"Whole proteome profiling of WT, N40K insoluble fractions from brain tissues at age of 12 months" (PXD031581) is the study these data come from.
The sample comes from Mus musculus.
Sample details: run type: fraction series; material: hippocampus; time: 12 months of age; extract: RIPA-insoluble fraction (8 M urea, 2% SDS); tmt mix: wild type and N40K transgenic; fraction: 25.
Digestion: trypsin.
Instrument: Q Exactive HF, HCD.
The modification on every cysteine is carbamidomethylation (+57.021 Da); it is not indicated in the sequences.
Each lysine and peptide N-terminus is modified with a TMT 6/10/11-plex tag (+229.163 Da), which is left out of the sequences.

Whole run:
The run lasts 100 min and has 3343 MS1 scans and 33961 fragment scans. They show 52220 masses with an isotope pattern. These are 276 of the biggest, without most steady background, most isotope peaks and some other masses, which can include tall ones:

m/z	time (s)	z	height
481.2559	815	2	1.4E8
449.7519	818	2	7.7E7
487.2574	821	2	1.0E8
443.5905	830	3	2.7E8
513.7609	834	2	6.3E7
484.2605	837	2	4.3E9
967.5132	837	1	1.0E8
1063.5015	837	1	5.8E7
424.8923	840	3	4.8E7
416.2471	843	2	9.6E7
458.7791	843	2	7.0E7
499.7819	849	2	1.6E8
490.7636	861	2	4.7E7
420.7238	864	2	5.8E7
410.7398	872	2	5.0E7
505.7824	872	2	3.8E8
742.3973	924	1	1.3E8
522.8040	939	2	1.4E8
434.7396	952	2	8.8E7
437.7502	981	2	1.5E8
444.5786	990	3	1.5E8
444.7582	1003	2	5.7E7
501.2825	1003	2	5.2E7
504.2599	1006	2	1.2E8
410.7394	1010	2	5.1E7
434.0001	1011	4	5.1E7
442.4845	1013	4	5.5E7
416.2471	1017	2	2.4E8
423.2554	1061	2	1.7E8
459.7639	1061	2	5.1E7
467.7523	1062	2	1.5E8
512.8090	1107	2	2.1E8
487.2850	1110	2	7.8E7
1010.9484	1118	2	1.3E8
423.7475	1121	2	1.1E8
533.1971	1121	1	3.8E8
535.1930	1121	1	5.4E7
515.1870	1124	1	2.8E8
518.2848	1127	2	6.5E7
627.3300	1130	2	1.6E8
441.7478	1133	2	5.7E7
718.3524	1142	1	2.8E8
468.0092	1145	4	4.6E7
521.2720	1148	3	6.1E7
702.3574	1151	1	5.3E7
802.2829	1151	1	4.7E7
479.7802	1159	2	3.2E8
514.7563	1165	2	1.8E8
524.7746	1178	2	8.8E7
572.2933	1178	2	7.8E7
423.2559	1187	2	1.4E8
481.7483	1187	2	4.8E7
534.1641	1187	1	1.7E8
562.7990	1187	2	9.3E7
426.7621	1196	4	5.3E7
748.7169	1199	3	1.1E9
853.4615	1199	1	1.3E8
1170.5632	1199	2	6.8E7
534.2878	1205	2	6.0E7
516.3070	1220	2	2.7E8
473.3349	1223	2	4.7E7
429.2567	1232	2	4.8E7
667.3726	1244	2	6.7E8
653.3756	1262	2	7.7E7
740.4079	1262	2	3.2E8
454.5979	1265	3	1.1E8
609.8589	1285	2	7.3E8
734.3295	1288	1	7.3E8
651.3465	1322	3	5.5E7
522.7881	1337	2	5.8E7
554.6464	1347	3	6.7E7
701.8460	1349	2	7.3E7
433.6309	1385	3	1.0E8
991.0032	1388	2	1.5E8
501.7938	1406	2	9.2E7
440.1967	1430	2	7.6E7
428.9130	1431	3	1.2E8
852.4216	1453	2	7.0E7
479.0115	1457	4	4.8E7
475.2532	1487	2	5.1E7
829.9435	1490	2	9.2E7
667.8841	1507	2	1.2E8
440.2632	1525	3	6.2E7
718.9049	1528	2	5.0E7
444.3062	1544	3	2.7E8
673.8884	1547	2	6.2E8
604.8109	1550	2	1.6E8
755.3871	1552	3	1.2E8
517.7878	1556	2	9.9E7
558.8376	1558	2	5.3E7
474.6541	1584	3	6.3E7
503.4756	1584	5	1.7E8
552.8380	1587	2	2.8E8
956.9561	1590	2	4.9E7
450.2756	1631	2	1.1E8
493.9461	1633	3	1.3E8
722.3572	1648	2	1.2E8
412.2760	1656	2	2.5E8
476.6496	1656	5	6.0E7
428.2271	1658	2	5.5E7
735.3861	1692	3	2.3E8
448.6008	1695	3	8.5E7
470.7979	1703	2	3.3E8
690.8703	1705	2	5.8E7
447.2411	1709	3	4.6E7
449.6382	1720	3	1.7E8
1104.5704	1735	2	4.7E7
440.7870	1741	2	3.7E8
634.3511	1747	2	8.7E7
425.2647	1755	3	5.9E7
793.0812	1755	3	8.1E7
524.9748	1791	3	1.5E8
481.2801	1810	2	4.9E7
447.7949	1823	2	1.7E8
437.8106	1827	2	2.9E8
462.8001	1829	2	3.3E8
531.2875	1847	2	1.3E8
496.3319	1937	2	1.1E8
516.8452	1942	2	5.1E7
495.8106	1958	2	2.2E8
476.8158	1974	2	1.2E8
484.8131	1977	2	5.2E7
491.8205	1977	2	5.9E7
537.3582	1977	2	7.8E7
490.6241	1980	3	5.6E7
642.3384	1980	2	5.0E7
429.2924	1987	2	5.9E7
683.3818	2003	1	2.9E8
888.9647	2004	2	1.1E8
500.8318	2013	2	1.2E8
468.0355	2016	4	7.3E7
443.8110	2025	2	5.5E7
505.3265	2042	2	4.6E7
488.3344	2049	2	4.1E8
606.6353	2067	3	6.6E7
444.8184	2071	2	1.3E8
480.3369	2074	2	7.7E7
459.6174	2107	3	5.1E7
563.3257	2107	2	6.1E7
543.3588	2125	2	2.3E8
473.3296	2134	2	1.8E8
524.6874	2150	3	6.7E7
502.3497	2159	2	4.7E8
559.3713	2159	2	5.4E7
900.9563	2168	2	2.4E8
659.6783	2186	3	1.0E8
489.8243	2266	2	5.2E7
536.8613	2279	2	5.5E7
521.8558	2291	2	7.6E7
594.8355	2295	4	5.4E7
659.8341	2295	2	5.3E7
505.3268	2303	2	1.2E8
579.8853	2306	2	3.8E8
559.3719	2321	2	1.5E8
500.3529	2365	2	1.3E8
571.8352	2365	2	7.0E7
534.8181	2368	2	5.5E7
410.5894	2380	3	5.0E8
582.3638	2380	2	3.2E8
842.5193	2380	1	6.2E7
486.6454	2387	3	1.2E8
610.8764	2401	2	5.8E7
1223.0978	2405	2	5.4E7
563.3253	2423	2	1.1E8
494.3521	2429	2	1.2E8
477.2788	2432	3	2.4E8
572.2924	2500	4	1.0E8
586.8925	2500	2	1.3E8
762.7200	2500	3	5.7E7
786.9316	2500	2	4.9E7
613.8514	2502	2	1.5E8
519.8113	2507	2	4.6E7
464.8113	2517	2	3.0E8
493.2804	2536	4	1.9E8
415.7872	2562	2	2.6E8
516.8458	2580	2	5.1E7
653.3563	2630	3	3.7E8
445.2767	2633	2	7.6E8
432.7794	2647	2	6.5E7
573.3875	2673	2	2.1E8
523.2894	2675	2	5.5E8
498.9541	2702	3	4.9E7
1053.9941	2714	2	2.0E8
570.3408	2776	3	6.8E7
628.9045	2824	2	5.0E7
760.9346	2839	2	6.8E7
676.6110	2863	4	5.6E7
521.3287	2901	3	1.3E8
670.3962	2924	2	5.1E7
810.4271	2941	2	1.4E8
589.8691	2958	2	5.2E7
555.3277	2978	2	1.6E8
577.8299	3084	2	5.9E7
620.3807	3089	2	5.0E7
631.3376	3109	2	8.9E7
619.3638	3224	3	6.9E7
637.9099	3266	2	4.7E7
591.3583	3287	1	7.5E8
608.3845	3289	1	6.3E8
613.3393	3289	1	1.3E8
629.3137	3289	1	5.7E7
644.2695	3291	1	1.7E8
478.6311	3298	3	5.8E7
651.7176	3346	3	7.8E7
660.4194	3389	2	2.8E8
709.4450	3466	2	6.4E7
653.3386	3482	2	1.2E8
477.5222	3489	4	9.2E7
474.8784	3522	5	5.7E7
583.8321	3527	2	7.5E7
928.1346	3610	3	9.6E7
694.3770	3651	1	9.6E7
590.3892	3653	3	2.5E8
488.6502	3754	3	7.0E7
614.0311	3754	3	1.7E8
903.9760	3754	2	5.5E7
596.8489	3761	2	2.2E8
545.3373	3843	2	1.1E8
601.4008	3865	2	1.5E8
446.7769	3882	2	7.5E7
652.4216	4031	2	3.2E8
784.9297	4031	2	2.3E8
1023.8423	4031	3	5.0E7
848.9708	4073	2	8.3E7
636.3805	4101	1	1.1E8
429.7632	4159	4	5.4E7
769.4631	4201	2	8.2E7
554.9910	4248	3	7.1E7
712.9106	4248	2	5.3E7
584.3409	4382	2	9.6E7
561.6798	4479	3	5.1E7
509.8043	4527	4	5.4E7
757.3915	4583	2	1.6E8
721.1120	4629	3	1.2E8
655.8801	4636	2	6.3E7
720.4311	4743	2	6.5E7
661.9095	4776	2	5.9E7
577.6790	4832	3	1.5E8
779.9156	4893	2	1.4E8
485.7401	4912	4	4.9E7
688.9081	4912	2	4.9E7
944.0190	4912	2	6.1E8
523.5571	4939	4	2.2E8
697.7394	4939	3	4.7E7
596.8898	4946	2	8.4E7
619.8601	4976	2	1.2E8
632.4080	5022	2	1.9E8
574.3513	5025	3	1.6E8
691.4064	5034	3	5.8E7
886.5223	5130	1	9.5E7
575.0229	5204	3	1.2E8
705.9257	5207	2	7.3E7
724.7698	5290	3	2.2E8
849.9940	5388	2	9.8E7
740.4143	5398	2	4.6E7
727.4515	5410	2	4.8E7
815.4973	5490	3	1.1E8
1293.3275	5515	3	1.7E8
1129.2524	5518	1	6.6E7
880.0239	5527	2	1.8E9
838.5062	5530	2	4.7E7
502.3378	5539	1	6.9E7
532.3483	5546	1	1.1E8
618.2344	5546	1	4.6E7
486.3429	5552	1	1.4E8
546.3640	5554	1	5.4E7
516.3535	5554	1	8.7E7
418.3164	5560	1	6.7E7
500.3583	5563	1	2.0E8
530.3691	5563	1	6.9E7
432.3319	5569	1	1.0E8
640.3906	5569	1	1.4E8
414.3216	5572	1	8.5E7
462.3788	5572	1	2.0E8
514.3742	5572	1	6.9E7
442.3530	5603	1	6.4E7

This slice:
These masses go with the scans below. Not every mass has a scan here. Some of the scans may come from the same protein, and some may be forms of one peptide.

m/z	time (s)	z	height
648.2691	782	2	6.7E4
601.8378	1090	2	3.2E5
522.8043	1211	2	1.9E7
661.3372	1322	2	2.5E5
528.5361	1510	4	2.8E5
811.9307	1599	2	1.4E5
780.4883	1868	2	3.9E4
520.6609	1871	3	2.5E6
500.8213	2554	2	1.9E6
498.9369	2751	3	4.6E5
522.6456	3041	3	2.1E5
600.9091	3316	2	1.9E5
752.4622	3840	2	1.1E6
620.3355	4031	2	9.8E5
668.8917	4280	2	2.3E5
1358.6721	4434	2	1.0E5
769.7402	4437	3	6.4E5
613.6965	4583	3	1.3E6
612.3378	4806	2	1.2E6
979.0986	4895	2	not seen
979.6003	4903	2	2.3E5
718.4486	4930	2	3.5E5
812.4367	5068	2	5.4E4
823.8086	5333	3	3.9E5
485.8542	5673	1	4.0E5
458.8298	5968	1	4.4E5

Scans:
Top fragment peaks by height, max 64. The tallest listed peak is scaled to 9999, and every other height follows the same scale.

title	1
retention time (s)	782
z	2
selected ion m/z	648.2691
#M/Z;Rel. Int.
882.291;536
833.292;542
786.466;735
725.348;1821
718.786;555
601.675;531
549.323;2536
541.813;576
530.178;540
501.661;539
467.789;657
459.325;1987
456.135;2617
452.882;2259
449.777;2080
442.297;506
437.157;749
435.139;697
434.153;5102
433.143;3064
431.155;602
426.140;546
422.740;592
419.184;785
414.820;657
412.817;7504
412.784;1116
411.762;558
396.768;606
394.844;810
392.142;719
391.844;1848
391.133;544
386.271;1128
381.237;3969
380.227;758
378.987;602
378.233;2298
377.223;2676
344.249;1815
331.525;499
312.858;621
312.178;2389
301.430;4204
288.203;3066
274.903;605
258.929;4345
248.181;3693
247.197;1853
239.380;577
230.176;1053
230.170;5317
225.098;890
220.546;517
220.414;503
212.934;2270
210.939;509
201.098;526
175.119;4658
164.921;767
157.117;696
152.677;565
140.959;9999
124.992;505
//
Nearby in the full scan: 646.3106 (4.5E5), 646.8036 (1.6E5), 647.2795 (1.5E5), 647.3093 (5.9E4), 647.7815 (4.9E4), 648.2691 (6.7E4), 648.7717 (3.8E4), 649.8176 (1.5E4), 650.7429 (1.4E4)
Peptide: no reliable match

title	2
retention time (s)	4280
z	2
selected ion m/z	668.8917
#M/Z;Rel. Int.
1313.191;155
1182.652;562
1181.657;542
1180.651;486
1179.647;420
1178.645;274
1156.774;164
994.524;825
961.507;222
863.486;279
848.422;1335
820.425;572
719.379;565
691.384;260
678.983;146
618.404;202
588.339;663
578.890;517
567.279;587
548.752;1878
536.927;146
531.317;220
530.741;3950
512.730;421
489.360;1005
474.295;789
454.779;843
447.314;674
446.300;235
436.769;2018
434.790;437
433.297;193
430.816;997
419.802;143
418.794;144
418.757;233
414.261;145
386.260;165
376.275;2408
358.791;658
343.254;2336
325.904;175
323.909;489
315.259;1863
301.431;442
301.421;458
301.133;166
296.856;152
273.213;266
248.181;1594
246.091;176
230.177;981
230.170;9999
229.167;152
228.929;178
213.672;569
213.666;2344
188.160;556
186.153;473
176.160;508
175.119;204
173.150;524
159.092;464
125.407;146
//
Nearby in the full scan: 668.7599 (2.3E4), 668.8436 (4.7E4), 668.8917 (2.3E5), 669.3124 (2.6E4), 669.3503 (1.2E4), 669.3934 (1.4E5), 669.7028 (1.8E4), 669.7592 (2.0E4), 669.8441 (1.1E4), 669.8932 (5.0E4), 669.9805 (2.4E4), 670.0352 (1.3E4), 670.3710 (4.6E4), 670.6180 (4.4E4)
Peptide: LMGGMEIK
Reliability: confident
Other possibilities: -
From: Protein OSCP1 (Oscp1, Q8BHW2)
Fragment assignments:
  230.170 tag ion
  376.275 y1
  343.254 b1
  315.259 a1
  848.422 b6
  489.360 y2
  994.524 y7
  474.295 b2
  588.339 b4
  820.425 a6
  719.379 b5
  863.486 y6
  691.384 a5
  446.300 a2
  961.507 b7
  531.317 b3
  618.404 y3
  246.091 int(MGG)

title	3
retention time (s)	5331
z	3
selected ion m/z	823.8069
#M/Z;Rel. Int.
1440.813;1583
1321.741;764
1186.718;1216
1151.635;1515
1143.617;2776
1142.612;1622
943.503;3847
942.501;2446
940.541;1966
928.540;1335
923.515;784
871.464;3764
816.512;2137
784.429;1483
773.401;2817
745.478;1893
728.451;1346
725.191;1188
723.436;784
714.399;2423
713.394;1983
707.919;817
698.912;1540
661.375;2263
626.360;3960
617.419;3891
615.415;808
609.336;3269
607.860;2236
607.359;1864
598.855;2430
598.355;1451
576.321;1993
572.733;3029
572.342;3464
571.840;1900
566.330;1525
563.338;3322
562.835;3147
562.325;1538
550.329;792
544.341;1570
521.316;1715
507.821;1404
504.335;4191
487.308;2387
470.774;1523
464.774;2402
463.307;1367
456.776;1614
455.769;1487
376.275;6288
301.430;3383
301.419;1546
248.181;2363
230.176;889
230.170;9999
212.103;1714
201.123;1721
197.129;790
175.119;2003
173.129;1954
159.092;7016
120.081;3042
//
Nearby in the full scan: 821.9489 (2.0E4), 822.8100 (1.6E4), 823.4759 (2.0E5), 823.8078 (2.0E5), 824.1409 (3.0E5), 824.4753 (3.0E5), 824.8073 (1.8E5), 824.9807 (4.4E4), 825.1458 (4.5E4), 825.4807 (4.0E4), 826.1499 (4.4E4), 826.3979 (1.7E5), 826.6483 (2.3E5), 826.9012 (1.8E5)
Peptide: RGSIPTSLTALSLASASPPLSGR at M+1
Reliability: confident
Other possibilities: -
From: Liprin-alpha 4 (Ppfia4, B8QI36)
Fragment assignments:
  230.170 tag ion
  626.360 y6
  943.503 y10 iso1
  871.464 y9
  572.342 b9++ iso1
  563.338 b9-H2O++ iso1
  609.336 y6-NH3
  562.835 b9-H2O++
  1143.617 y12 iso1
  942.501 y10
  598.855 b10-H2O++ iso1
  714.399 y15++
  464.774 b7++
  607.860 b10++ iso1
  175.119 y1
  713.394 y7
  571.840 b9++
  607.359 b10++
  521.316 b8++
  1142.612 y12
  455.769 b7-H2O++
  784.429 y8
  598.355 b10-H2O++
  928.540 b7
  723.436 b5-NH3

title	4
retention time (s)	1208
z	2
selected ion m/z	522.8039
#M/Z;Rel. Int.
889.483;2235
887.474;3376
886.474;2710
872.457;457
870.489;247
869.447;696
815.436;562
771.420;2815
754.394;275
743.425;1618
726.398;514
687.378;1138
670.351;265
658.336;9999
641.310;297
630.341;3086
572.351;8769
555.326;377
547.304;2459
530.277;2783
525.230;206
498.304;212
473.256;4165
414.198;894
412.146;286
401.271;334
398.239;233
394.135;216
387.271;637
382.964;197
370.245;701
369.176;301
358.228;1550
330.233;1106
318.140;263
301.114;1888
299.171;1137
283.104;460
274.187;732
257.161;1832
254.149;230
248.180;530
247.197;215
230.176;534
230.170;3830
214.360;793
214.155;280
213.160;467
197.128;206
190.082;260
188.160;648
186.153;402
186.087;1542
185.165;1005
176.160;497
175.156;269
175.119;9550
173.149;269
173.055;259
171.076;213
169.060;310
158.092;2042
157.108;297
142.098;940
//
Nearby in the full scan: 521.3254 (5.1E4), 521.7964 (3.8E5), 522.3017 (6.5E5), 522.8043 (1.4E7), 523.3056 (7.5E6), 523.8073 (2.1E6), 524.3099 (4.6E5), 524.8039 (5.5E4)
Peptide: QN(deam)GQLVR
Reliability: confident
Other possibilities: -
From: Mitochondrial fission factor (Mff, Q6PCP5)
Fragment assignments:
  658.336 b4
  175.119 y1
  572.351 y5
  473.256 b2
  230.170 tag ion
  630.341 a4
  771.420 b5
  530.277 b3
  158.092 y1-NH3
  301.114 int(N(deam)GQ)
  257.161 y2-NH3
  743.425 a5
  358.228 b1
  186.087 int(GQ)
  687.378 y6
  299.171 int(GQL)
  330.233 a1
  185.165 int(LV-CO)
  414.198 int(N(deam)GQL)
  274.187 y2
  370.245 y3-NH3
  387.271 y3
  213.160 int(LV)
  555.326 y5-NH3
  157.108 y1-H2O
  641.310 b4-NH3
  754.394 b5-NH3
  670.351 y6-NH3
  173.055 int(N(deam)G)
  870.489 b6
  398.239 int(GQLV)
  498.304 y4-NH3

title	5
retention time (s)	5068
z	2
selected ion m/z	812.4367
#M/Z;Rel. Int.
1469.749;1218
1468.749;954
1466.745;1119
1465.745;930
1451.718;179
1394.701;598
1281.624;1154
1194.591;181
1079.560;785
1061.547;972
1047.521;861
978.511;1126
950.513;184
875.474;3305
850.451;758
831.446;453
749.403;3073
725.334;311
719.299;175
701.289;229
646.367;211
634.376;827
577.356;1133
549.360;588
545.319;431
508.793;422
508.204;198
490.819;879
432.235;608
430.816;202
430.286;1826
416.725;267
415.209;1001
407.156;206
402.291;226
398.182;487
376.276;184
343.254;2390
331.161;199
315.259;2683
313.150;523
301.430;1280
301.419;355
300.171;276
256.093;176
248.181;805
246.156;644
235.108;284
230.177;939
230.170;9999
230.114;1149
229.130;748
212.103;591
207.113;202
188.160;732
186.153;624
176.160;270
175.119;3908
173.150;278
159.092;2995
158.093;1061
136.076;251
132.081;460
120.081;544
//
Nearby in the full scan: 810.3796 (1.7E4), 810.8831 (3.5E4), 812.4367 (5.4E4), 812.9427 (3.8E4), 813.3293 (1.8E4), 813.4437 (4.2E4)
Peptide: LSFGDTQTIWAR
Reliability: confident
Other possibilities: -
From: Disco-interacting protein 2 homolog A (Dip2a, Q8BWT5)
Fragment assignments:
  230.170 tag ion
  175.119 y1
  875.474 y7
  749.403 b5
  159.092 imm. W
  315.259 a1
  343.254 b1
  430.286 b2
  1281.624 y11
  230.114 int(TQ)
  577.356 b3
  978.511 b7
  158.093 y1-NH3
  415.209 y3-NH3
  1061.547 b8-H2O
  1047.521 y9
  634.376 b4
  1079.560 b8
  850.451 b6
  229.130 y2-NH3
  246.156 y2
  432.235 y3
  212.103 int(TQ-H2O)
  549.360 a3
  120.081 imm. F
  313.150 int(TQT-H2O)
  545.319 y4
  235.108 int(SF)
  300.171 int(IW)
  402.291 a2
  646.367 y5
  407.156 int(SFGD)
  207.113 int(SF-CO)
  331.161 int(TQT)
  950.513 a7
  1194.591 y10

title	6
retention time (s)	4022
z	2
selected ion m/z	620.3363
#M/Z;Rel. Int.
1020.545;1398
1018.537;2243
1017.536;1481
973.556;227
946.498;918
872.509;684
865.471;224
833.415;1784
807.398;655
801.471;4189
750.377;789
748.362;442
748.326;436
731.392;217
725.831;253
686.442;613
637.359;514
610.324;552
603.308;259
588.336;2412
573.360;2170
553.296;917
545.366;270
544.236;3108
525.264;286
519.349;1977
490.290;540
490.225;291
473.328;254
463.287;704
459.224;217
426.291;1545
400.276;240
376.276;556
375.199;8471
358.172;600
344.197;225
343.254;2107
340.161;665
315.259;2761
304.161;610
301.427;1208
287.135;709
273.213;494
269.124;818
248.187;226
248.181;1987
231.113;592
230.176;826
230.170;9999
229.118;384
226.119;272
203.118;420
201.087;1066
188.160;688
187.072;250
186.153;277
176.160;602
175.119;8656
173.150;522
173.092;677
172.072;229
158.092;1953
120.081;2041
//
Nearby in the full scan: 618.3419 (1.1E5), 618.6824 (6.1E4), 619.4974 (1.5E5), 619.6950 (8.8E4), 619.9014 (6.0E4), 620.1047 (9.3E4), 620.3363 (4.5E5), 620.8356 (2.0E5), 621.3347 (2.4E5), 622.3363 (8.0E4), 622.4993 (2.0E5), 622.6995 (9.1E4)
Peptide: LM(ox)FLDAER
Reliability: confident
Other possibilities: -
From: Mechanosensitive cation channel TMEM63B (Tmem63b, Q3TWI9)
Fragment assignments:
  230.170 tag ion
  175.119 y1
  375.199 y3
  801.471 b5-CH4SO
  315.259 a1
  588.336 precursor-CH4SO++
  573.360 b3-CH4SO
  343.254 b1
  120.081 imm. F
  158.092 y1-NH3
  833.415 y7-CH4SO
  426.291 b2-CH4SO
  750.377 y6
  287.135 y2-NH3
  872.509 b6-CH4SO
  686.442 b4-CH4SO
  304.161 y2
  358.172 y3-NH3
  490.290 b2
  637.359 b3
  490.225 y4
  603.308 y5
  865.471 b5

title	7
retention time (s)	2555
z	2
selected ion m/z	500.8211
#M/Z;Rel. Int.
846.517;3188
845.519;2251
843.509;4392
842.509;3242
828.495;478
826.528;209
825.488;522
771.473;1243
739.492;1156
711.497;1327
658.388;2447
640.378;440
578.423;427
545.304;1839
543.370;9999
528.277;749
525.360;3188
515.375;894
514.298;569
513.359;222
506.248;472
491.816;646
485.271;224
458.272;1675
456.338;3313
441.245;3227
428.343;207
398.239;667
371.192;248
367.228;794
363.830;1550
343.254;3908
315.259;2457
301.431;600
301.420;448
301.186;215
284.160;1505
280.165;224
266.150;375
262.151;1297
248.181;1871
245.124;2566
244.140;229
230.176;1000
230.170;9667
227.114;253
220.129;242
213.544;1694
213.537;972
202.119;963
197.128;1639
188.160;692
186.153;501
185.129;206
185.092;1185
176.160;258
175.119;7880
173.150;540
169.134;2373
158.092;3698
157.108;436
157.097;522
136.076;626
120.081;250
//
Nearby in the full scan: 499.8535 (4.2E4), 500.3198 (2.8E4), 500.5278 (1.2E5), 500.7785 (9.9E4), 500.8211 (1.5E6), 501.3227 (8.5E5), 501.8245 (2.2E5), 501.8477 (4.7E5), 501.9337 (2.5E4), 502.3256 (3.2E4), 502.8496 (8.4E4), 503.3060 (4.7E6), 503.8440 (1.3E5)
Peptide: LLSPVSR
Reliability: fairly confident
Other possibilities: -
From: Liprin-alpha 4 (Ppfia4, B8QI36)
Fragment assignments:
  543.370 b3
  230.170 tag ion
  175.119 y1
  343.254 b1
  158.092 y1-NH3
  456.338 b2
  441.245 y4-NH3
  525.360 b3-H2O
  245.124 y2-NH3
  315.259 a1
  658.388 y6
  169.134 int(PV-CO)
  545.304 y5
  458.272 y4
  197.128 int(PV)
  284.160 int(SPV)
  711.497 a5
  262.151 y2
  185.092 int(SP)
  739.492 b5
  515.375 a3
  528.277 y5-NH3
  491.816 precursor-H2O++
  157.097 int(SP-CO)
  640.378 y6-H2O
  157.108 y1-H2O
  266.150 int(SPV-H2O)
  371.192 int(SPVS)
  244.140 y2-H2O
  826.528 b6
  428.343 a2

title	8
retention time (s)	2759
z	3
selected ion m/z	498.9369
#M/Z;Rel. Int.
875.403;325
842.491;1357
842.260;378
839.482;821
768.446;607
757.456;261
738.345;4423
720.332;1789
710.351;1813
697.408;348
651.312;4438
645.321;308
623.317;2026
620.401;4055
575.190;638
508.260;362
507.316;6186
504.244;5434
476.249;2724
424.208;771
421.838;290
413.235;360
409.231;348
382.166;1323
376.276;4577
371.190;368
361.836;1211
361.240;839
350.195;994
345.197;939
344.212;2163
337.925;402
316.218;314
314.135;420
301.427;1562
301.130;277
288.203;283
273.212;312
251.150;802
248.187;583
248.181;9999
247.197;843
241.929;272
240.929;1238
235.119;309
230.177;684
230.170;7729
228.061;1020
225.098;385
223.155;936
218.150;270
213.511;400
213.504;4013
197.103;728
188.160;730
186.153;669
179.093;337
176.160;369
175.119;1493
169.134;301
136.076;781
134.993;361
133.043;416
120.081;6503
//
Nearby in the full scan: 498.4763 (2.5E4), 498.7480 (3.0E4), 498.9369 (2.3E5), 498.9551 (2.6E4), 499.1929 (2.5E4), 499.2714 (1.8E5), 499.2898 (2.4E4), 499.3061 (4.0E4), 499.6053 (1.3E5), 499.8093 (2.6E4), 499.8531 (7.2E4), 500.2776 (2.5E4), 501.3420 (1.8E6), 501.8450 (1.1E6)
Peptide: NCFSHLMK
Reliability: confident
Other possibilities: -
From: Mannose-6-phosphate isomerase (Mpi, Q924M7)
Fragment assignments:
  230.170 tag ion
  120.081 imm. F
  507.316 y2
  504.244 b2
  376.276 y1
  651.312 b3
  738.345 b4
  620.401 y3
  476.249 a2
  344.212 b1
  623.317 a3
  710.351 a4
  720.332 b4-H2O
  223.155 int(HL-CO)
  251.150 int(HL)
  197.103 int(SH-CO)
  133.043 imm. C(cam)
  225.098 int(SH)
  875.403 b5
  316.218 a1
  757.456 y4

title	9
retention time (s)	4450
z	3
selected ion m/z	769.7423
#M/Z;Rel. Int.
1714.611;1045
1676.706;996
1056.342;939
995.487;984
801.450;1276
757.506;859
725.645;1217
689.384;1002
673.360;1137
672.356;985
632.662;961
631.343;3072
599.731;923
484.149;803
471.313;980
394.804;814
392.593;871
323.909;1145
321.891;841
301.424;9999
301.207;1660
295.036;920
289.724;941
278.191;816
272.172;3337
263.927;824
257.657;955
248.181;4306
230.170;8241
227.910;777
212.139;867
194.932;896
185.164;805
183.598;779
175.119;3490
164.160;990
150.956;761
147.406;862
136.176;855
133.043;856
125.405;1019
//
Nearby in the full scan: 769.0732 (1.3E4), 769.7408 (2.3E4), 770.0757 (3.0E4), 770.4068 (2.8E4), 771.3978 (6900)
Peptide: ALGCLGSRSLCNVGFGRPR at M+1
Reliability: leaning
Other possibilities: ALGCLGSRSLCN(deam)VGFGRPR (doubtful)
The extra dalton could be deamidation or an isotope peak.
Fragment assignments, assuming the first:
  230.170 tag ion
  175.119 y1
  272.172 y2
  631.343 b4
  301.207 b1
  801.450 b6
  673.360 y6-NH3 iso1
  689.384 y6
  672.356 y6-NH3
  471.313 b3
  133.043 imm. C(cam)

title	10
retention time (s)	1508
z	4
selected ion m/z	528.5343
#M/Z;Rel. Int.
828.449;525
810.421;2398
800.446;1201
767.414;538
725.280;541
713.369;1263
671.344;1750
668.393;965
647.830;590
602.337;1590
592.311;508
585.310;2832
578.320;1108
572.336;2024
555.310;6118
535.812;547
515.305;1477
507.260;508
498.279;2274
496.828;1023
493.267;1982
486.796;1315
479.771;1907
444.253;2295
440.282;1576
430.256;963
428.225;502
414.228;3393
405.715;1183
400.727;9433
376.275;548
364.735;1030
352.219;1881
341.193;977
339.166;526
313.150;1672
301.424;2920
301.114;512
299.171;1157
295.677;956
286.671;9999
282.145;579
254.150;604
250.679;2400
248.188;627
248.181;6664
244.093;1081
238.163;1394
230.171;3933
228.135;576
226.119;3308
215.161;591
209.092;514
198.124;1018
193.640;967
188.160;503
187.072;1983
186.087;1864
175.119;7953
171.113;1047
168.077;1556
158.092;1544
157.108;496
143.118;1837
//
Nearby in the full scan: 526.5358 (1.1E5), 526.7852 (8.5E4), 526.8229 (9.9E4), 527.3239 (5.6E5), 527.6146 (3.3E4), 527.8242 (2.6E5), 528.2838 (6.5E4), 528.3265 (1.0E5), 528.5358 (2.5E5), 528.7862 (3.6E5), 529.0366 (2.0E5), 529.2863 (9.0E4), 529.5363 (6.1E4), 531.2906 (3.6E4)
Peptide: RADLN(deam)QGIGEPQSPSRR
Reliability: confident
Other possibilities: -
From: EF-hand domain-containing protein D2 (Efhd2, Q9D8Y0)
Fragment assignments:
  286.671 b3++
  400.727 b5++
  175.119 y1
  555.310 b3-NH3
  230.171 tag ion
  414.228 y7++
  226.119 int(PQ)
  585.310 y5-NH3
  810.421 y7-NH3
  498.279 y4-NH3
  572.336 b3
  187.072 int(AD)
  493.267 b7++
  186.087 int(QG)
  143.118 int(GI-CO)
  313.150 int(PQS)
  602.337 y5
  440.282 b2-NH3
  158.092 y1-NH3
  515.305 y4
  713.369 y6-NH3
  800.446 b5
  405.715 y7-NH3++
  299.171 int(QGI)
  578.320 b9++
  244.093 int(N(deam)Q)
  171.113 int(GI)
  198.124 int(PQ-CO)
  341.193 int(PSR)
  193.640 b1++
  668.393 b4-NH3
  647.830 y12-NH3++
  228.135 int(GIG)
  301.114 int(N(deam)QG)
  592.311 y11++
  507.260 y9++
  428.225 int(SPSR)
  157.108 y1-H2O

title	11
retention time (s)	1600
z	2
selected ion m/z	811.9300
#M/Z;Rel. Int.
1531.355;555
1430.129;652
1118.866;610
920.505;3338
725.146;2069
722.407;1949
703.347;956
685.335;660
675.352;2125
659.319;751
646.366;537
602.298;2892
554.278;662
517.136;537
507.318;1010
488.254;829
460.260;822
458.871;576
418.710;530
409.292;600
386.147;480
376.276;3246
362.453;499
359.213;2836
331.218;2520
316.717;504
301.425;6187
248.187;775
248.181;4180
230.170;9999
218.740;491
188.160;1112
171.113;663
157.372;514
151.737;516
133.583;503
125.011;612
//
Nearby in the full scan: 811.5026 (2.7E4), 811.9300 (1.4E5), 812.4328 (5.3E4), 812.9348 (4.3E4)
Peptide: EENTPTSQMK
Reliability: confident
Other possibilities: -
From: Terminal uridylyltransferase 4 (Tut4, B2RX14)
Fragment assignments:
  230.170 tag ion
  920.505 y6
  376.276 y1
  602.298 b3
  359.213 b1
  331.218 a1
  675.352 a4
  722.407 y4
  507.318 y2
  703.347 b4
  488.254 b2
  460.260 a2
  685.335 b4-H2O

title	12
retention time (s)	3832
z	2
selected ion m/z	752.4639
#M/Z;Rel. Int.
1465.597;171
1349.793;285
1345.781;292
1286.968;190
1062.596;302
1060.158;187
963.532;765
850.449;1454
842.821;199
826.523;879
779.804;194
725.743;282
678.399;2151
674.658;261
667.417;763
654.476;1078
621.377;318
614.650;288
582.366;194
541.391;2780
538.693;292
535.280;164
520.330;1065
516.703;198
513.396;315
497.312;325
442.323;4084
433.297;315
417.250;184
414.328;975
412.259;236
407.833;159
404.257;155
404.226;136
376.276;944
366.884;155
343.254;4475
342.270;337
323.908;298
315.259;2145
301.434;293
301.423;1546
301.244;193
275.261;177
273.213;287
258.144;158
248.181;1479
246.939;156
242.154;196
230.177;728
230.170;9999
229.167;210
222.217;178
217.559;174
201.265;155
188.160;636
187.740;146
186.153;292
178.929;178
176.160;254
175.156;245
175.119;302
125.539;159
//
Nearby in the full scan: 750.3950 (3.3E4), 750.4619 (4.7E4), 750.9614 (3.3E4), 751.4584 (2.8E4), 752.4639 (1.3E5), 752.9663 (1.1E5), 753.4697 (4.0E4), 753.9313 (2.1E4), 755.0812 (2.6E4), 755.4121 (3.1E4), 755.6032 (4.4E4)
Peptide: IVVLGDGTSGK
Reliability: confident
Other possibilities: -
From: Ras-related protein Rab-28 (Rab28, Q99KL7)
Fragment assignments:
  230.170 tag ion
  343.254 b1
  442.323 b2
  541.391 b3
  678.399 y5
  315.259 a1
  850.449 y7
  654.476 b4
  520.330 y3
  414.328 a2
  376.276 y1
  826.523 b6
  963.532 y8
  621.377 y4
  433.297 y2
  513.396 a3
  1062.596 y9

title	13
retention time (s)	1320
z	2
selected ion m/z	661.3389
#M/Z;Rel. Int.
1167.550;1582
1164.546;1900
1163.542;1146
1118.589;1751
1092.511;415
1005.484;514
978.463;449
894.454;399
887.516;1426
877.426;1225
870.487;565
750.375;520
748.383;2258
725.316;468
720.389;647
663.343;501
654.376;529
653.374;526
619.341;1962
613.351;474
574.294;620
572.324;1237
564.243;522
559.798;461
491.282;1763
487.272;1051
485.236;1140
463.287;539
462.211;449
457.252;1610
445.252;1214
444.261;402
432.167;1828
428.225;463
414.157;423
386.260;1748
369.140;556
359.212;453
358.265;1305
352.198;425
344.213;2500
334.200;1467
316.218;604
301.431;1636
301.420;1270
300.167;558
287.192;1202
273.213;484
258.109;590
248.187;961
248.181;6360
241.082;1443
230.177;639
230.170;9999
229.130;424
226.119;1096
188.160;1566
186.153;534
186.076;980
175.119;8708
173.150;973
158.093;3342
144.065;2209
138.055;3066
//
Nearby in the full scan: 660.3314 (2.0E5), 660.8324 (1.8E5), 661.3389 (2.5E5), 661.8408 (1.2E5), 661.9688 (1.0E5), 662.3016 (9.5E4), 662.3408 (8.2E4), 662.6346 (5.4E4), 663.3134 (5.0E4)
Peptide: NFQEEQAAR
Reliability: confident
Other possibilities: -
From: Ras and Rab interactor 2 (Rin2, Q9D684)
Fragment assignments:
  230.170 tag ion
  175.119 y1
  158.093 y1-NH3
  344.213 b1
  748.383 b4
  619.341 b3
  491.282 b2
  877.426 b5
  445.252 y4
  720.389 a4
  574.294 y5
  316.218 a1
  300.167 y3-NH3
  463.287 a2
  1005.484 b6
  428.225 y4-NH3
  978.463 y8
  229.130 y2-NH3

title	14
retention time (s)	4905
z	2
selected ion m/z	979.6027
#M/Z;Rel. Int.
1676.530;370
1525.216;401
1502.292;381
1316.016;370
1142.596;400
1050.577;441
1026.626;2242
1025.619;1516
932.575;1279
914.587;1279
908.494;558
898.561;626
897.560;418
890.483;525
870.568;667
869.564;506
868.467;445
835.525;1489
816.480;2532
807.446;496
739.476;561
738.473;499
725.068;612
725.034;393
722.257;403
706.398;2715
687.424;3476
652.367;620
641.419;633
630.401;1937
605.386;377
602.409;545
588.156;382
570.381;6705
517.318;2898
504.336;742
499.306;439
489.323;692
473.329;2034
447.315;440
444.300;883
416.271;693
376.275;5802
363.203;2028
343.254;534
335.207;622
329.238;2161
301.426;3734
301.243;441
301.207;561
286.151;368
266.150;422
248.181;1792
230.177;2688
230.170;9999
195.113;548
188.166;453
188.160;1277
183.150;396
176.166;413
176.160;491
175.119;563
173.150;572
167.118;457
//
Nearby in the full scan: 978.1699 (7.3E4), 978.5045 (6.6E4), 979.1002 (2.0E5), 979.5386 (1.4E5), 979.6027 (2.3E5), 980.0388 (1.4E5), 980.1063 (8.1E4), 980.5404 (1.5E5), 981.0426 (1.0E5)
Peptide: VSTLGPLQPPPAPPK at M+1
Reliability: confident
Other possibilities: -
From: Liprin-alpha 4 (Ppfia4, B8QI36)
Fragment assignments:
  230.170 tag ion
  570.381 y3
  376.275 y1
  687.424 b5
  517.318 b3
  1026.626 b8 iso1
  329.238 b1
  473.329 y2
  363.203 int(PPPA)
  630.401 b4
  1025.619 b8
  835.525 y6
  932.575 y7
  416.271 b2
  489.323 a3
  870.568 a7 iso1
  641.419 y4
  898.561 b7 iso1
  739.476 y5 iso1
  195.113 int(PP)
  602.409 a4
  869.564 a7
  738.473 y5
  167.118 int(PP-CO)
  301.243 a1
  499.306 b3-H2O
  266.150 int(PPA)
  897.560 b7

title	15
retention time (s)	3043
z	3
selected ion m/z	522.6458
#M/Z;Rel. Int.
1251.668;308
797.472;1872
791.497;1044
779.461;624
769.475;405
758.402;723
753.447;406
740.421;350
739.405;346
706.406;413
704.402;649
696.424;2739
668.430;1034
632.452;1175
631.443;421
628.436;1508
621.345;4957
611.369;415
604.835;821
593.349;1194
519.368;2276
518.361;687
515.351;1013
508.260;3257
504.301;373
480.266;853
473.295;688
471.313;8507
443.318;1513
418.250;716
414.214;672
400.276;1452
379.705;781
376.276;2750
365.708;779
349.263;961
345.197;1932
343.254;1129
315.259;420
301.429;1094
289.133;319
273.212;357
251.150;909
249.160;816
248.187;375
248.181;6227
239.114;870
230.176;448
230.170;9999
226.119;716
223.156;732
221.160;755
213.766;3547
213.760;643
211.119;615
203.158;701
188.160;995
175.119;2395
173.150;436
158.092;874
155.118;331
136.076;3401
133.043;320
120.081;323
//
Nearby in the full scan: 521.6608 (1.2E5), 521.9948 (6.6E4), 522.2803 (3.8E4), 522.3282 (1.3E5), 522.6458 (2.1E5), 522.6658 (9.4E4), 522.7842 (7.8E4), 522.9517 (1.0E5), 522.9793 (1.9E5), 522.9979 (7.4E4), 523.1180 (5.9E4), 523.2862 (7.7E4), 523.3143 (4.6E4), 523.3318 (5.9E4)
Peptide: DYLHYIRK
Reliability: fairly confident
Other possibilities: -
From: Small ribosomal subunit protein uS17 (Rps11, P62281)
Fragment assignments:
  230.170 tag ion
  621.345 b3
  136.076 imm. Y
  508.260 b2
  376.276 y1
  345.197 b1
  628.436 y3-NH3
  593.349 a3
  791.497 y4-NH3
  515.351 y2-NH3
  480.266 a2
  379.705 b4++
  758.402 b4
  473.295 y5++
  414.214 int(YLH)
  611.369 y7++

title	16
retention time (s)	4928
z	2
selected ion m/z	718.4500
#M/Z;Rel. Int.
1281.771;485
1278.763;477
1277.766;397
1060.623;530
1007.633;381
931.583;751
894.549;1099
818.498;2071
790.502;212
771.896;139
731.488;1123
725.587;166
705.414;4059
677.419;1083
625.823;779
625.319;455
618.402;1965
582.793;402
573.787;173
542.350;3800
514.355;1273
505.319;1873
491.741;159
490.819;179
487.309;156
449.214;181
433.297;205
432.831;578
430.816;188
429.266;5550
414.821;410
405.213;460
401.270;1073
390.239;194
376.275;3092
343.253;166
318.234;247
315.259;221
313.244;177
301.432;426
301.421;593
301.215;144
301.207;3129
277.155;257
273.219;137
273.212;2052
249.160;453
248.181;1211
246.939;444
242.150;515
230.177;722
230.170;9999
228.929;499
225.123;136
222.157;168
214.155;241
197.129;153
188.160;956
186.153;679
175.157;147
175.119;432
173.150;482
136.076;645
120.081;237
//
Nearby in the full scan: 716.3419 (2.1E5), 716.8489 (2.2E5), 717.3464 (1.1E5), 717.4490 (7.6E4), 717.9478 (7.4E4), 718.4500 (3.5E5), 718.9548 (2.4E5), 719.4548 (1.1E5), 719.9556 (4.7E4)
Peptide: AQLYLLEK
Reliability: confident
Other possibilities: -
From: Mutated in colorectal cancers (Mcc, E9PWI3)
Fragment assignments:
  230.170 tag ion
  429.266 b2
  705.414 b4
  542.350 b3
  301.207 b1
  376.275 y1
  818.498 b5
  273.212 a1
  618.402 y3
  505.319 y2
  514.355 a3
  731.488 y4
  894.549 y5
  677.419 a4
  401.270 a2
  931.583 b6
  136.076 imm. Y
  1060.623 b7
  242.150 int(QL)
  405.213 int(QLY)
  249.160 int(LY-CO)
  1007.633 y6
  277.155 int(LY)
  214.155 int(QL-CO)
  790.502 a5
  390.239 int(LYL)
  487.309 y2-H2O

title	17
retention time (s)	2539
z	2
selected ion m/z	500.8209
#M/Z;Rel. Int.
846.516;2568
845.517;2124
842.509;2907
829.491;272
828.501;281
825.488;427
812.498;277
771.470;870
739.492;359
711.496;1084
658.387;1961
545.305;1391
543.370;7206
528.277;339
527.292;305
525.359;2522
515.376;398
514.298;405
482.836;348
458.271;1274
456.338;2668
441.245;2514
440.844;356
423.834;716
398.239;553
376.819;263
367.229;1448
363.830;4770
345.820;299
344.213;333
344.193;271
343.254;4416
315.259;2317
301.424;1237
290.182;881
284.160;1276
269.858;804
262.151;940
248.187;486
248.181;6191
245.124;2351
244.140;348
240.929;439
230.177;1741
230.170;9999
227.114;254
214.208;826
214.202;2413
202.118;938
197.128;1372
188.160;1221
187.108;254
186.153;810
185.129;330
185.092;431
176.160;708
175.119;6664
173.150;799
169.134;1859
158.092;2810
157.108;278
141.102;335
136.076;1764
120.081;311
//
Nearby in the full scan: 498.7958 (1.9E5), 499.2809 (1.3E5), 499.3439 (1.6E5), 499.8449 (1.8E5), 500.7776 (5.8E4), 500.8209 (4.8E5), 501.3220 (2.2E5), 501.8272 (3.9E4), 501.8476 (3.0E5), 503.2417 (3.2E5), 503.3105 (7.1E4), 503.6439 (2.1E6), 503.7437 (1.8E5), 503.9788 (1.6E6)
Same precursor as scan 7 and at about the same time. The peaks in common include scan 7's b2, b3, b5, y1, y2, y4, y5 and y6.
Peptide: LLSPVSR
Reliability: fairly confident
Other possibilities: -
From: Liprin-alpha 4 (Ppfia4, B8QI36)
Fragment assignments:
  230.170 tag ion
  543.370 b3
  175.119 y1
  343.254 b1
  158.092 y1-NH3
  456.338 b2
  525.359 b3-H2O
  441.245 y4-NH3
  245.124 y2-NH3
  315.259 a1
  658.387 y6
  169.134 int(PV-CO)
  545.305 y5
  197.128 int(PV)
  284.160 int(SPV)
  458.271 y4
  711.496 a5
  262.151 y2
  185.092 int(SP)
  515.376 a3
  739.492 b5
  244.140 y2-H2O
  528.277 y5-NH3
  527.292 y5-H2O
  157.108 y1-H2O
  344.193 y3-NH3
  187.108 int(VS)

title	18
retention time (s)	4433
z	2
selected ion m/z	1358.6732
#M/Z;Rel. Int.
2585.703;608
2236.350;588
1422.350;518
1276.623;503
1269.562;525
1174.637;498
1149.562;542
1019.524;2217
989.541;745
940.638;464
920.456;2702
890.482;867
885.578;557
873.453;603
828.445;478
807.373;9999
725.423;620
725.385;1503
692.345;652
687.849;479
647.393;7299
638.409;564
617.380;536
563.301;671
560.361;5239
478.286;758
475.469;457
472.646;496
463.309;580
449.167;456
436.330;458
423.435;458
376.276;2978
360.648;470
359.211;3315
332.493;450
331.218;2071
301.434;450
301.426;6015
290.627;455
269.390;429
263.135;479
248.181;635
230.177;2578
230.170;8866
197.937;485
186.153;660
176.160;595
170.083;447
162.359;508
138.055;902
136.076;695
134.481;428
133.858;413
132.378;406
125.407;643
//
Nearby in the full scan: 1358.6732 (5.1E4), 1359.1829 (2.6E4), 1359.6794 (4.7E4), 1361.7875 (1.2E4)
Peptide: EFGEDLVEQNSSYVQDSPSK
Reliability: confident
Other possibilities: -
From: mRNA cap guanine-N(7) methyltransferase (Rnmt, Q9D0L8)
Fragment assignments:
  807.373 b5
  230.170 tag ion
  647.393 y4
  560.361 y3
  359.211 b1
  376.276 y1
  920.456 b6
  1019.524 b7
  331.218 a1
  890.482 y6
  478.286 a2
  989.541 y7
  136.076 imm. Y
  563.301 b3
  692.345 b4
  873.453 y6-NH3
  463.309 y2
  1276.623 b9
  449.167 int(FGED)

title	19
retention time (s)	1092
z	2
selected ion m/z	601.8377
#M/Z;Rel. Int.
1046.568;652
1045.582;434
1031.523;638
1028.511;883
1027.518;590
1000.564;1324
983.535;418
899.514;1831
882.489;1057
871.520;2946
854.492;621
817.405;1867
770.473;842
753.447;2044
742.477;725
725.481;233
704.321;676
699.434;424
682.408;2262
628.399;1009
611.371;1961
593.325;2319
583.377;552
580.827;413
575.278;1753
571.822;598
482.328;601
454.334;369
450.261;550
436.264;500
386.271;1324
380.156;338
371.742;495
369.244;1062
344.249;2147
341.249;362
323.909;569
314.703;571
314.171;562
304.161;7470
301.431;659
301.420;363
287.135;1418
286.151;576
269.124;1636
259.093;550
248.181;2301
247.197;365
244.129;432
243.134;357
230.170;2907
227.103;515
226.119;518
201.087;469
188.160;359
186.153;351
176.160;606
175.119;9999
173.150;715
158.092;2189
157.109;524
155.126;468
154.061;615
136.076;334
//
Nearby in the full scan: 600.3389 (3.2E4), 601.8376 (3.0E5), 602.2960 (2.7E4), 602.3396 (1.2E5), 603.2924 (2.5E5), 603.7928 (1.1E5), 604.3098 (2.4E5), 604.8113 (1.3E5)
Peptide: RLEAAEER
Reliability: confident
Other possibilities: -
From: Stathmin-3 (Stmn3, O70166)
Fragment assignments:
  175.119 y1
  304.161 y2
  871.520 a6
  230.170 tag ion
  593.325 precursor-NH3++
  682.408 b4-NH3
  158.092 y1-NH3
  753.447 b5-NH3
  611.371 b3-NH3
  817.405 y7
  899.514 b6
  575.278 y5
  287.135 y2-NH3
  386.271 b1
  882.489 b6-NH3
  628.399 b3
  770.473 b5
  742.477 a5
  704.321 y6
  482.328 b2-NH3
  286.151 y2-H2O
  314.171 int(LEA)
  259.093 int(EE)
  450.261 b6++
  157.109 y1-H2O
  201.087 int(EA)
  699.434 b4
  243.134 int(LE)

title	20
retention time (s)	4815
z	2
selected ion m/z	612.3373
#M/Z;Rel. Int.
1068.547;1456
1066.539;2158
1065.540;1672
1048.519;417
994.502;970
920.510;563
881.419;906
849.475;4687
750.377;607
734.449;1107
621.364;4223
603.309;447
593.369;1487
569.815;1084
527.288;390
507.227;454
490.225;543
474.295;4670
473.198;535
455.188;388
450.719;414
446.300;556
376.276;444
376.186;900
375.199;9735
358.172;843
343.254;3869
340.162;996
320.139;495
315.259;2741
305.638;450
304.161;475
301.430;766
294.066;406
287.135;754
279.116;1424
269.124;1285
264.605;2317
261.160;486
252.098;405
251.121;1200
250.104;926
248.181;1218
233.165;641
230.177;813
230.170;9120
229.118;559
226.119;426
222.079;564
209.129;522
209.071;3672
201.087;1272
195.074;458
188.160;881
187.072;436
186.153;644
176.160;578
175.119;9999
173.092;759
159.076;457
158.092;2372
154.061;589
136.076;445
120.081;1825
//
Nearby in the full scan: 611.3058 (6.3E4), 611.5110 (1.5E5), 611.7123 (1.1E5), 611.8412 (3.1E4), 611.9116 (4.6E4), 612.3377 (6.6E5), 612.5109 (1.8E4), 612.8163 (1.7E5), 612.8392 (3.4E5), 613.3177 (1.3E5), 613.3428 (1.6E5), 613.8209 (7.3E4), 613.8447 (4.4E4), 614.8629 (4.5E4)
Against scan 6, the neutral mass is about 16.00 Da lighter. Recurring here: scan 6's b1, y1, y2, y3, y4, y5 and y6. Shifted by that mass: that scan's b2 to 474.295, b3 to 621.364, b5 to 849.475.
Peptide: LMFLDAER
Reliability: confident
Other possibilities: -
From: Mechanosensitive cation channel TMEM63B (Tmem63b, Q3TWI9)
Fragment assignments:
  175.119 y1
  375.199 y3
  230.170 tag ion
  849.475 b5
  474.295 b2
  621.364 b3
  343.254 b1
  315.259 a1
  158.092 y1-NH3
  120.081 imm. F
  593.369 a3
  279.116 int(MF)
  201.087 int(AE)
  251.121 int(MF-CO)
  734.449 b4
  881.419 y7
  376.186 int(FLD)
  358.172 y3-NH3
  173.092 int(AE-CO)
  287.135 y2-NH3
  233.165 int(FL-CO)
  750.377 y6
  920.510 b6
  229.118 int(LD)
  446.300 a2
  490.225 y4
  473.198 y4-NH3
  261.160 int(FL)
  304.161 y2
  159.076 int(DA-CO)
  507.227 int(MFLD)
  603.309 y5
  187.072 int(DA)

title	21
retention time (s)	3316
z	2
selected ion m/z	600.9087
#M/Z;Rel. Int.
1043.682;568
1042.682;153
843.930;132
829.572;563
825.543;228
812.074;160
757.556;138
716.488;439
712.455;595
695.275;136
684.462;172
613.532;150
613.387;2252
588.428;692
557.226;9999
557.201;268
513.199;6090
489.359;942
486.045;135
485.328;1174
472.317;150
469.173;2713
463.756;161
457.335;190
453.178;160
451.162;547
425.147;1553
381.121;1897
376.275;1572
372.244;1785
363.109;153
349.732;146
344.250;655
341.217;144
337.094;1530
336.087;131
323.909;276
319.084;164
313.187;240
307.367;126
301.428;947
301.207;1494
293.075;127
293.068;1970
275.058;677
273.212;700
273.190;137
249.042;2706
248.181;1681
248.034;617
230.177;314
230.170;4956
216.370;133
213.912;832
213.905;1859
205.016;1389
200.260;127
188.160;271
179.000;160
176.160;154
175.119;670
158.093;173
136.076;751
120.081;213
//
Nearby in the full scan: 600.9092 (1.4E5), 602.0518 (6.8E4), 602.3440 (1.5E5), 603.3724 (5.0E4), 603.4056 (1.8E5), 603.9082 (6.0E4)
Peptide: AAIQVIK
Reliability: confident
Other possibilities: -
From: Pleckstrin homology domain-containing family M member 1 (Plekhm1, Q7TSI1)
Fragment assignments:
  230.170 tag ion
  613.387 b4
  372.244 b2
  376.275 y1
  301.207 b1
  485.328 b3
  489.359 y2
  273.212 a1
  588.428 y3
  344.250 a2
  712.455 b5
  829.572 y5
  716.488 y4
  313.187 int(AIQ)
  825.543 b6
  457.335 a3
  684.462 a5
  341.217 int(IQV)

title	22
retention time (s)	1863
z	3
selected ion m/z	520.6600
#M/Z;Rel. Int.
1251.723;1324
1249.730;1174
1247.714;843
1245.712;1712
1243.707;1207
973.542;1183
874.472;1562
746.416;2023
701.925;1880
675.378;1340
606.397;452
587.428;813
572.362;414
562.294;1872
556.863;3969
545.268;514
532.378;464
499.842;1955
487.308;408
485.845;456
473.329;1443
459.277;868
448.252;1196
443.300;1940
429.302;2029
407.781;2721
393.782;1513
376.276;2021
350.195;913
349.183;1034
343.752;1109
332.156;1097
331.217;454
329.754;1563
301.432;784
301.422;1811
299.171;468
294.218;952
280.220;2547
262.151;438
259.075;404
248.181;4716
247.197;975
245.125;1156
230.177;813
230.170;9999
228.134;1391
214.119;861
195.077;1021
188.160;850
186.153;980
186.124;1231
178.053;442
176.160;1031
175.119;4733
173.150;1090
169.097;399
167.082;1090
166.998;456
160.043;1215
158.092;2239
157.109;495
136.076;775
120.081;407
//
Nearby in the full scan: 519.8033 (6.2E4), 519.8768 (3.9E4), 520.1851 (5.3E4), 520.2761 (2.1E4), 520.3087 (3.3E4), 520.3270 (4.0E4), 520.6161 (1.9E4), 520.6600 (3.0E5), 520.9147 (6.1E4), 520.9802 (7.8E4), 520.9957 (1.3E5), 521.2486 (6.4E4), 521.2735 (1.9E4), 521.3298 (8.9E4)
Peptide: KVQAINVSSR
Reliability: confident
Other possibilities: -
From: EF-hand domain-containing protein D2 (Efhd2, Q9D8Y0)
Fragment assignments:
  230.170 tag ion
  175.119 y1
  556.863 b6++
  407.781 b3++
  158.092 y1-NH3
  746.416 y7
  499.842 b5++
  443.300 b4++
  562.294 y5
  874.472 y8
  675.378 y6
  448.252 y4
  973.542 y9
  245.125 y2-NH3
  343.752 b2++
  332.156 y3-NH3
  349.183 y3
  294.218 b1++
  587.428 b1
  545.268 y5-NH3
  157.109 y1-H2O
  299.171 int(VQA)
  606.397 b7++
  262.151 y2

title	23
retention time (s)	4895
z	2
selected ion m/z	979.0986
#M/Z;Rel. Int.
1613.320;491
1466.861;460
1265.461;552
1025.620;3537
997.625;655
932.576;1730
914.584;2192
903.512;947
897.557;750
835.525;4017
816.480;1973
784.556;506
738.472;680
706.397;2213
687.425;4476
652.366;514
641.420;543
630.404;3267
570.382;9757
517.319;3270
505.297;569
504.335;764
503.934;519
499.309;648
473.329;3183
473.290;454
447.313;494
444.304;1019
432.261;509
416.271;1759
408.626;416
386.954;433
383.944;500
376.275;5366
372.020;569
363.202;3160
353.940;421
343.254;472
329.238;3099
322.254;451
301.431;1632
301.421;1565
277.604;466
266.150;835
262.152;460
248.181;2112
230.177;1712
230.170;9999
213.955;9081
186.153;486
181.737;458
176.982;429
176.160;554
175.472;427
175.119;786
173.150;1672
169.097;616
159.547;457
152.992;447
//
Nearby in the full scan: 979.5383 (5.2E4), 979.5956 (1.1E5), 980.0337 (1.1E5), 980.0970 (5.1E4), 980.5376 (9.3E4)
Peptide: VSTLGPLQPPPAPPK
Reliability: confident
Other possibilities: -
From: Liprin-alpha 4 (Ppfia4, B8QI36)
Fragment assignments:
  230.170 tag ion
  570.382 y3
  376.275 y1
  687.425 b5
  835.525 y6
  1025.620 b8
  517.319 b3
  630.404 b4
  473.329 y2
  363.202 int(PPPA)
  329.238 b1
  416.271 b2
  932.576 y7
  266.150 int(PPA)
  897.557 b7
  738.472 y5
  997.625 a8
  499.309 b3-H2O
  169.097 int(PA)
  641.420 y4
  1466.861 b13-H2O

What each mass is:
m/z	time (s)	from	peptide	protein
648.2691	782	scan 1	no label	-
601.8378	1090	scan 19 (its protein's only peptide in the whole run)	RLEAAEER	Stmn3 (rests on one peptide)
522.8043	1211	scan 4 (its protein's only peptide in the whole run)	QN(deam)GQLVR	Mff (rests on one peptide)
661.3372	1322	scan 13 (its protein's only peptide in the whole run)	NFQEEQAAR	Rin2 (rests on one peptide)
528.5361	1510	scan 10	RADLN(deam)QGIGEPQSPSRR	Efhd2
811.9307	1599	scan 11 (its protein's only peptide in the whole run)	EENTPTSQMK	Tut4 (rests on one peptide)
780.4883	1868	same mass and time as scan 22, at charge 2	KVQAINVSSR	Efhd2
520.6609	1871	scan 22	KVQAINVSSR	Efhd2
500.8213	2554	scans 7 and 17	LLSPVSR	Ppfia4
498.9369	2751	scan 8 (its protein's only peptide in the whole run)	NCFSHLMK	Mpi (rests on one peptide)
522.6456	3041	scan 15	DYLHYIRK	Rps11
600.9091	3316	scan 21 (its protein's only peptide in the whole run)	AAIQVIK	Plekhm1 (rests on one peptide)
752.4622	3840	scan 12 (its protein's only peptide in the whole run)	IVVLGDGTSGK	Rab28 (rests on one peptide)
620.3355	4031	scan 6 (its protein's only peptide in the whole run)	LM(ox)FLDAER	Tmem63b (rests on one peptide)
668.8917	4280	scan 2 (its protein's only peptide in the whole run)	LMGGMEIK	Oscp1 (rests on one peptide)
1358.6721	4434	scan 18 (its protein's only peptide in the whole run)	EFGEDLVEQNSSYVQDSPSK	Rnmt (rests on one peptide)
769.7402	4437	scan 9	ALGCLGSRSLCNVGFGRPR at M+1 (uncertain)	-
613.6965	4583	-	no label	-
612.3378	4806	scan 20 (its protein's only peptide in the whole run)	LMFLDAER	Tmem63b (rests on one peptide)
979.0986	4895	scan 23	VSTLGPLQPPPAPPK	Ppfia4
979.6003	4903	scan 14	VSTLGPLQPPPAPPK at M+1	Ppfia4
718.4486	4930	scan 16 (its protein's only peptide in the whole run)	AQLYLLEK	Mcc (rests on one peptide)
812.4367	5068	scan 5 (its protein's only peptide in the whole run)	LSFGDTQTIWAR	Dip2a (rests on one peptide)
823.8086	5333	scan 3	RGSIPTSLTALSLASASPPLSGR at M+1	Ppfia4
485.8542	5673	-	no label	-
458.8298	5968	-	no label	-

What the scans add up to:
- Scans 3, 7, 14, 17 and 23: 3 peptides of Liprin-alpha 4 (Ppfia4, B8QI36). These scans cover residues 625-647, 680-686 and 1149-1163 of its 1187 residues.
- Scans 10 and 22: 2 peptides of EF-hand domain-containing protein D2 (Efhd2, Q9D8Y0). These scans cover residues 62-78 and 197-206 of its 240 residues.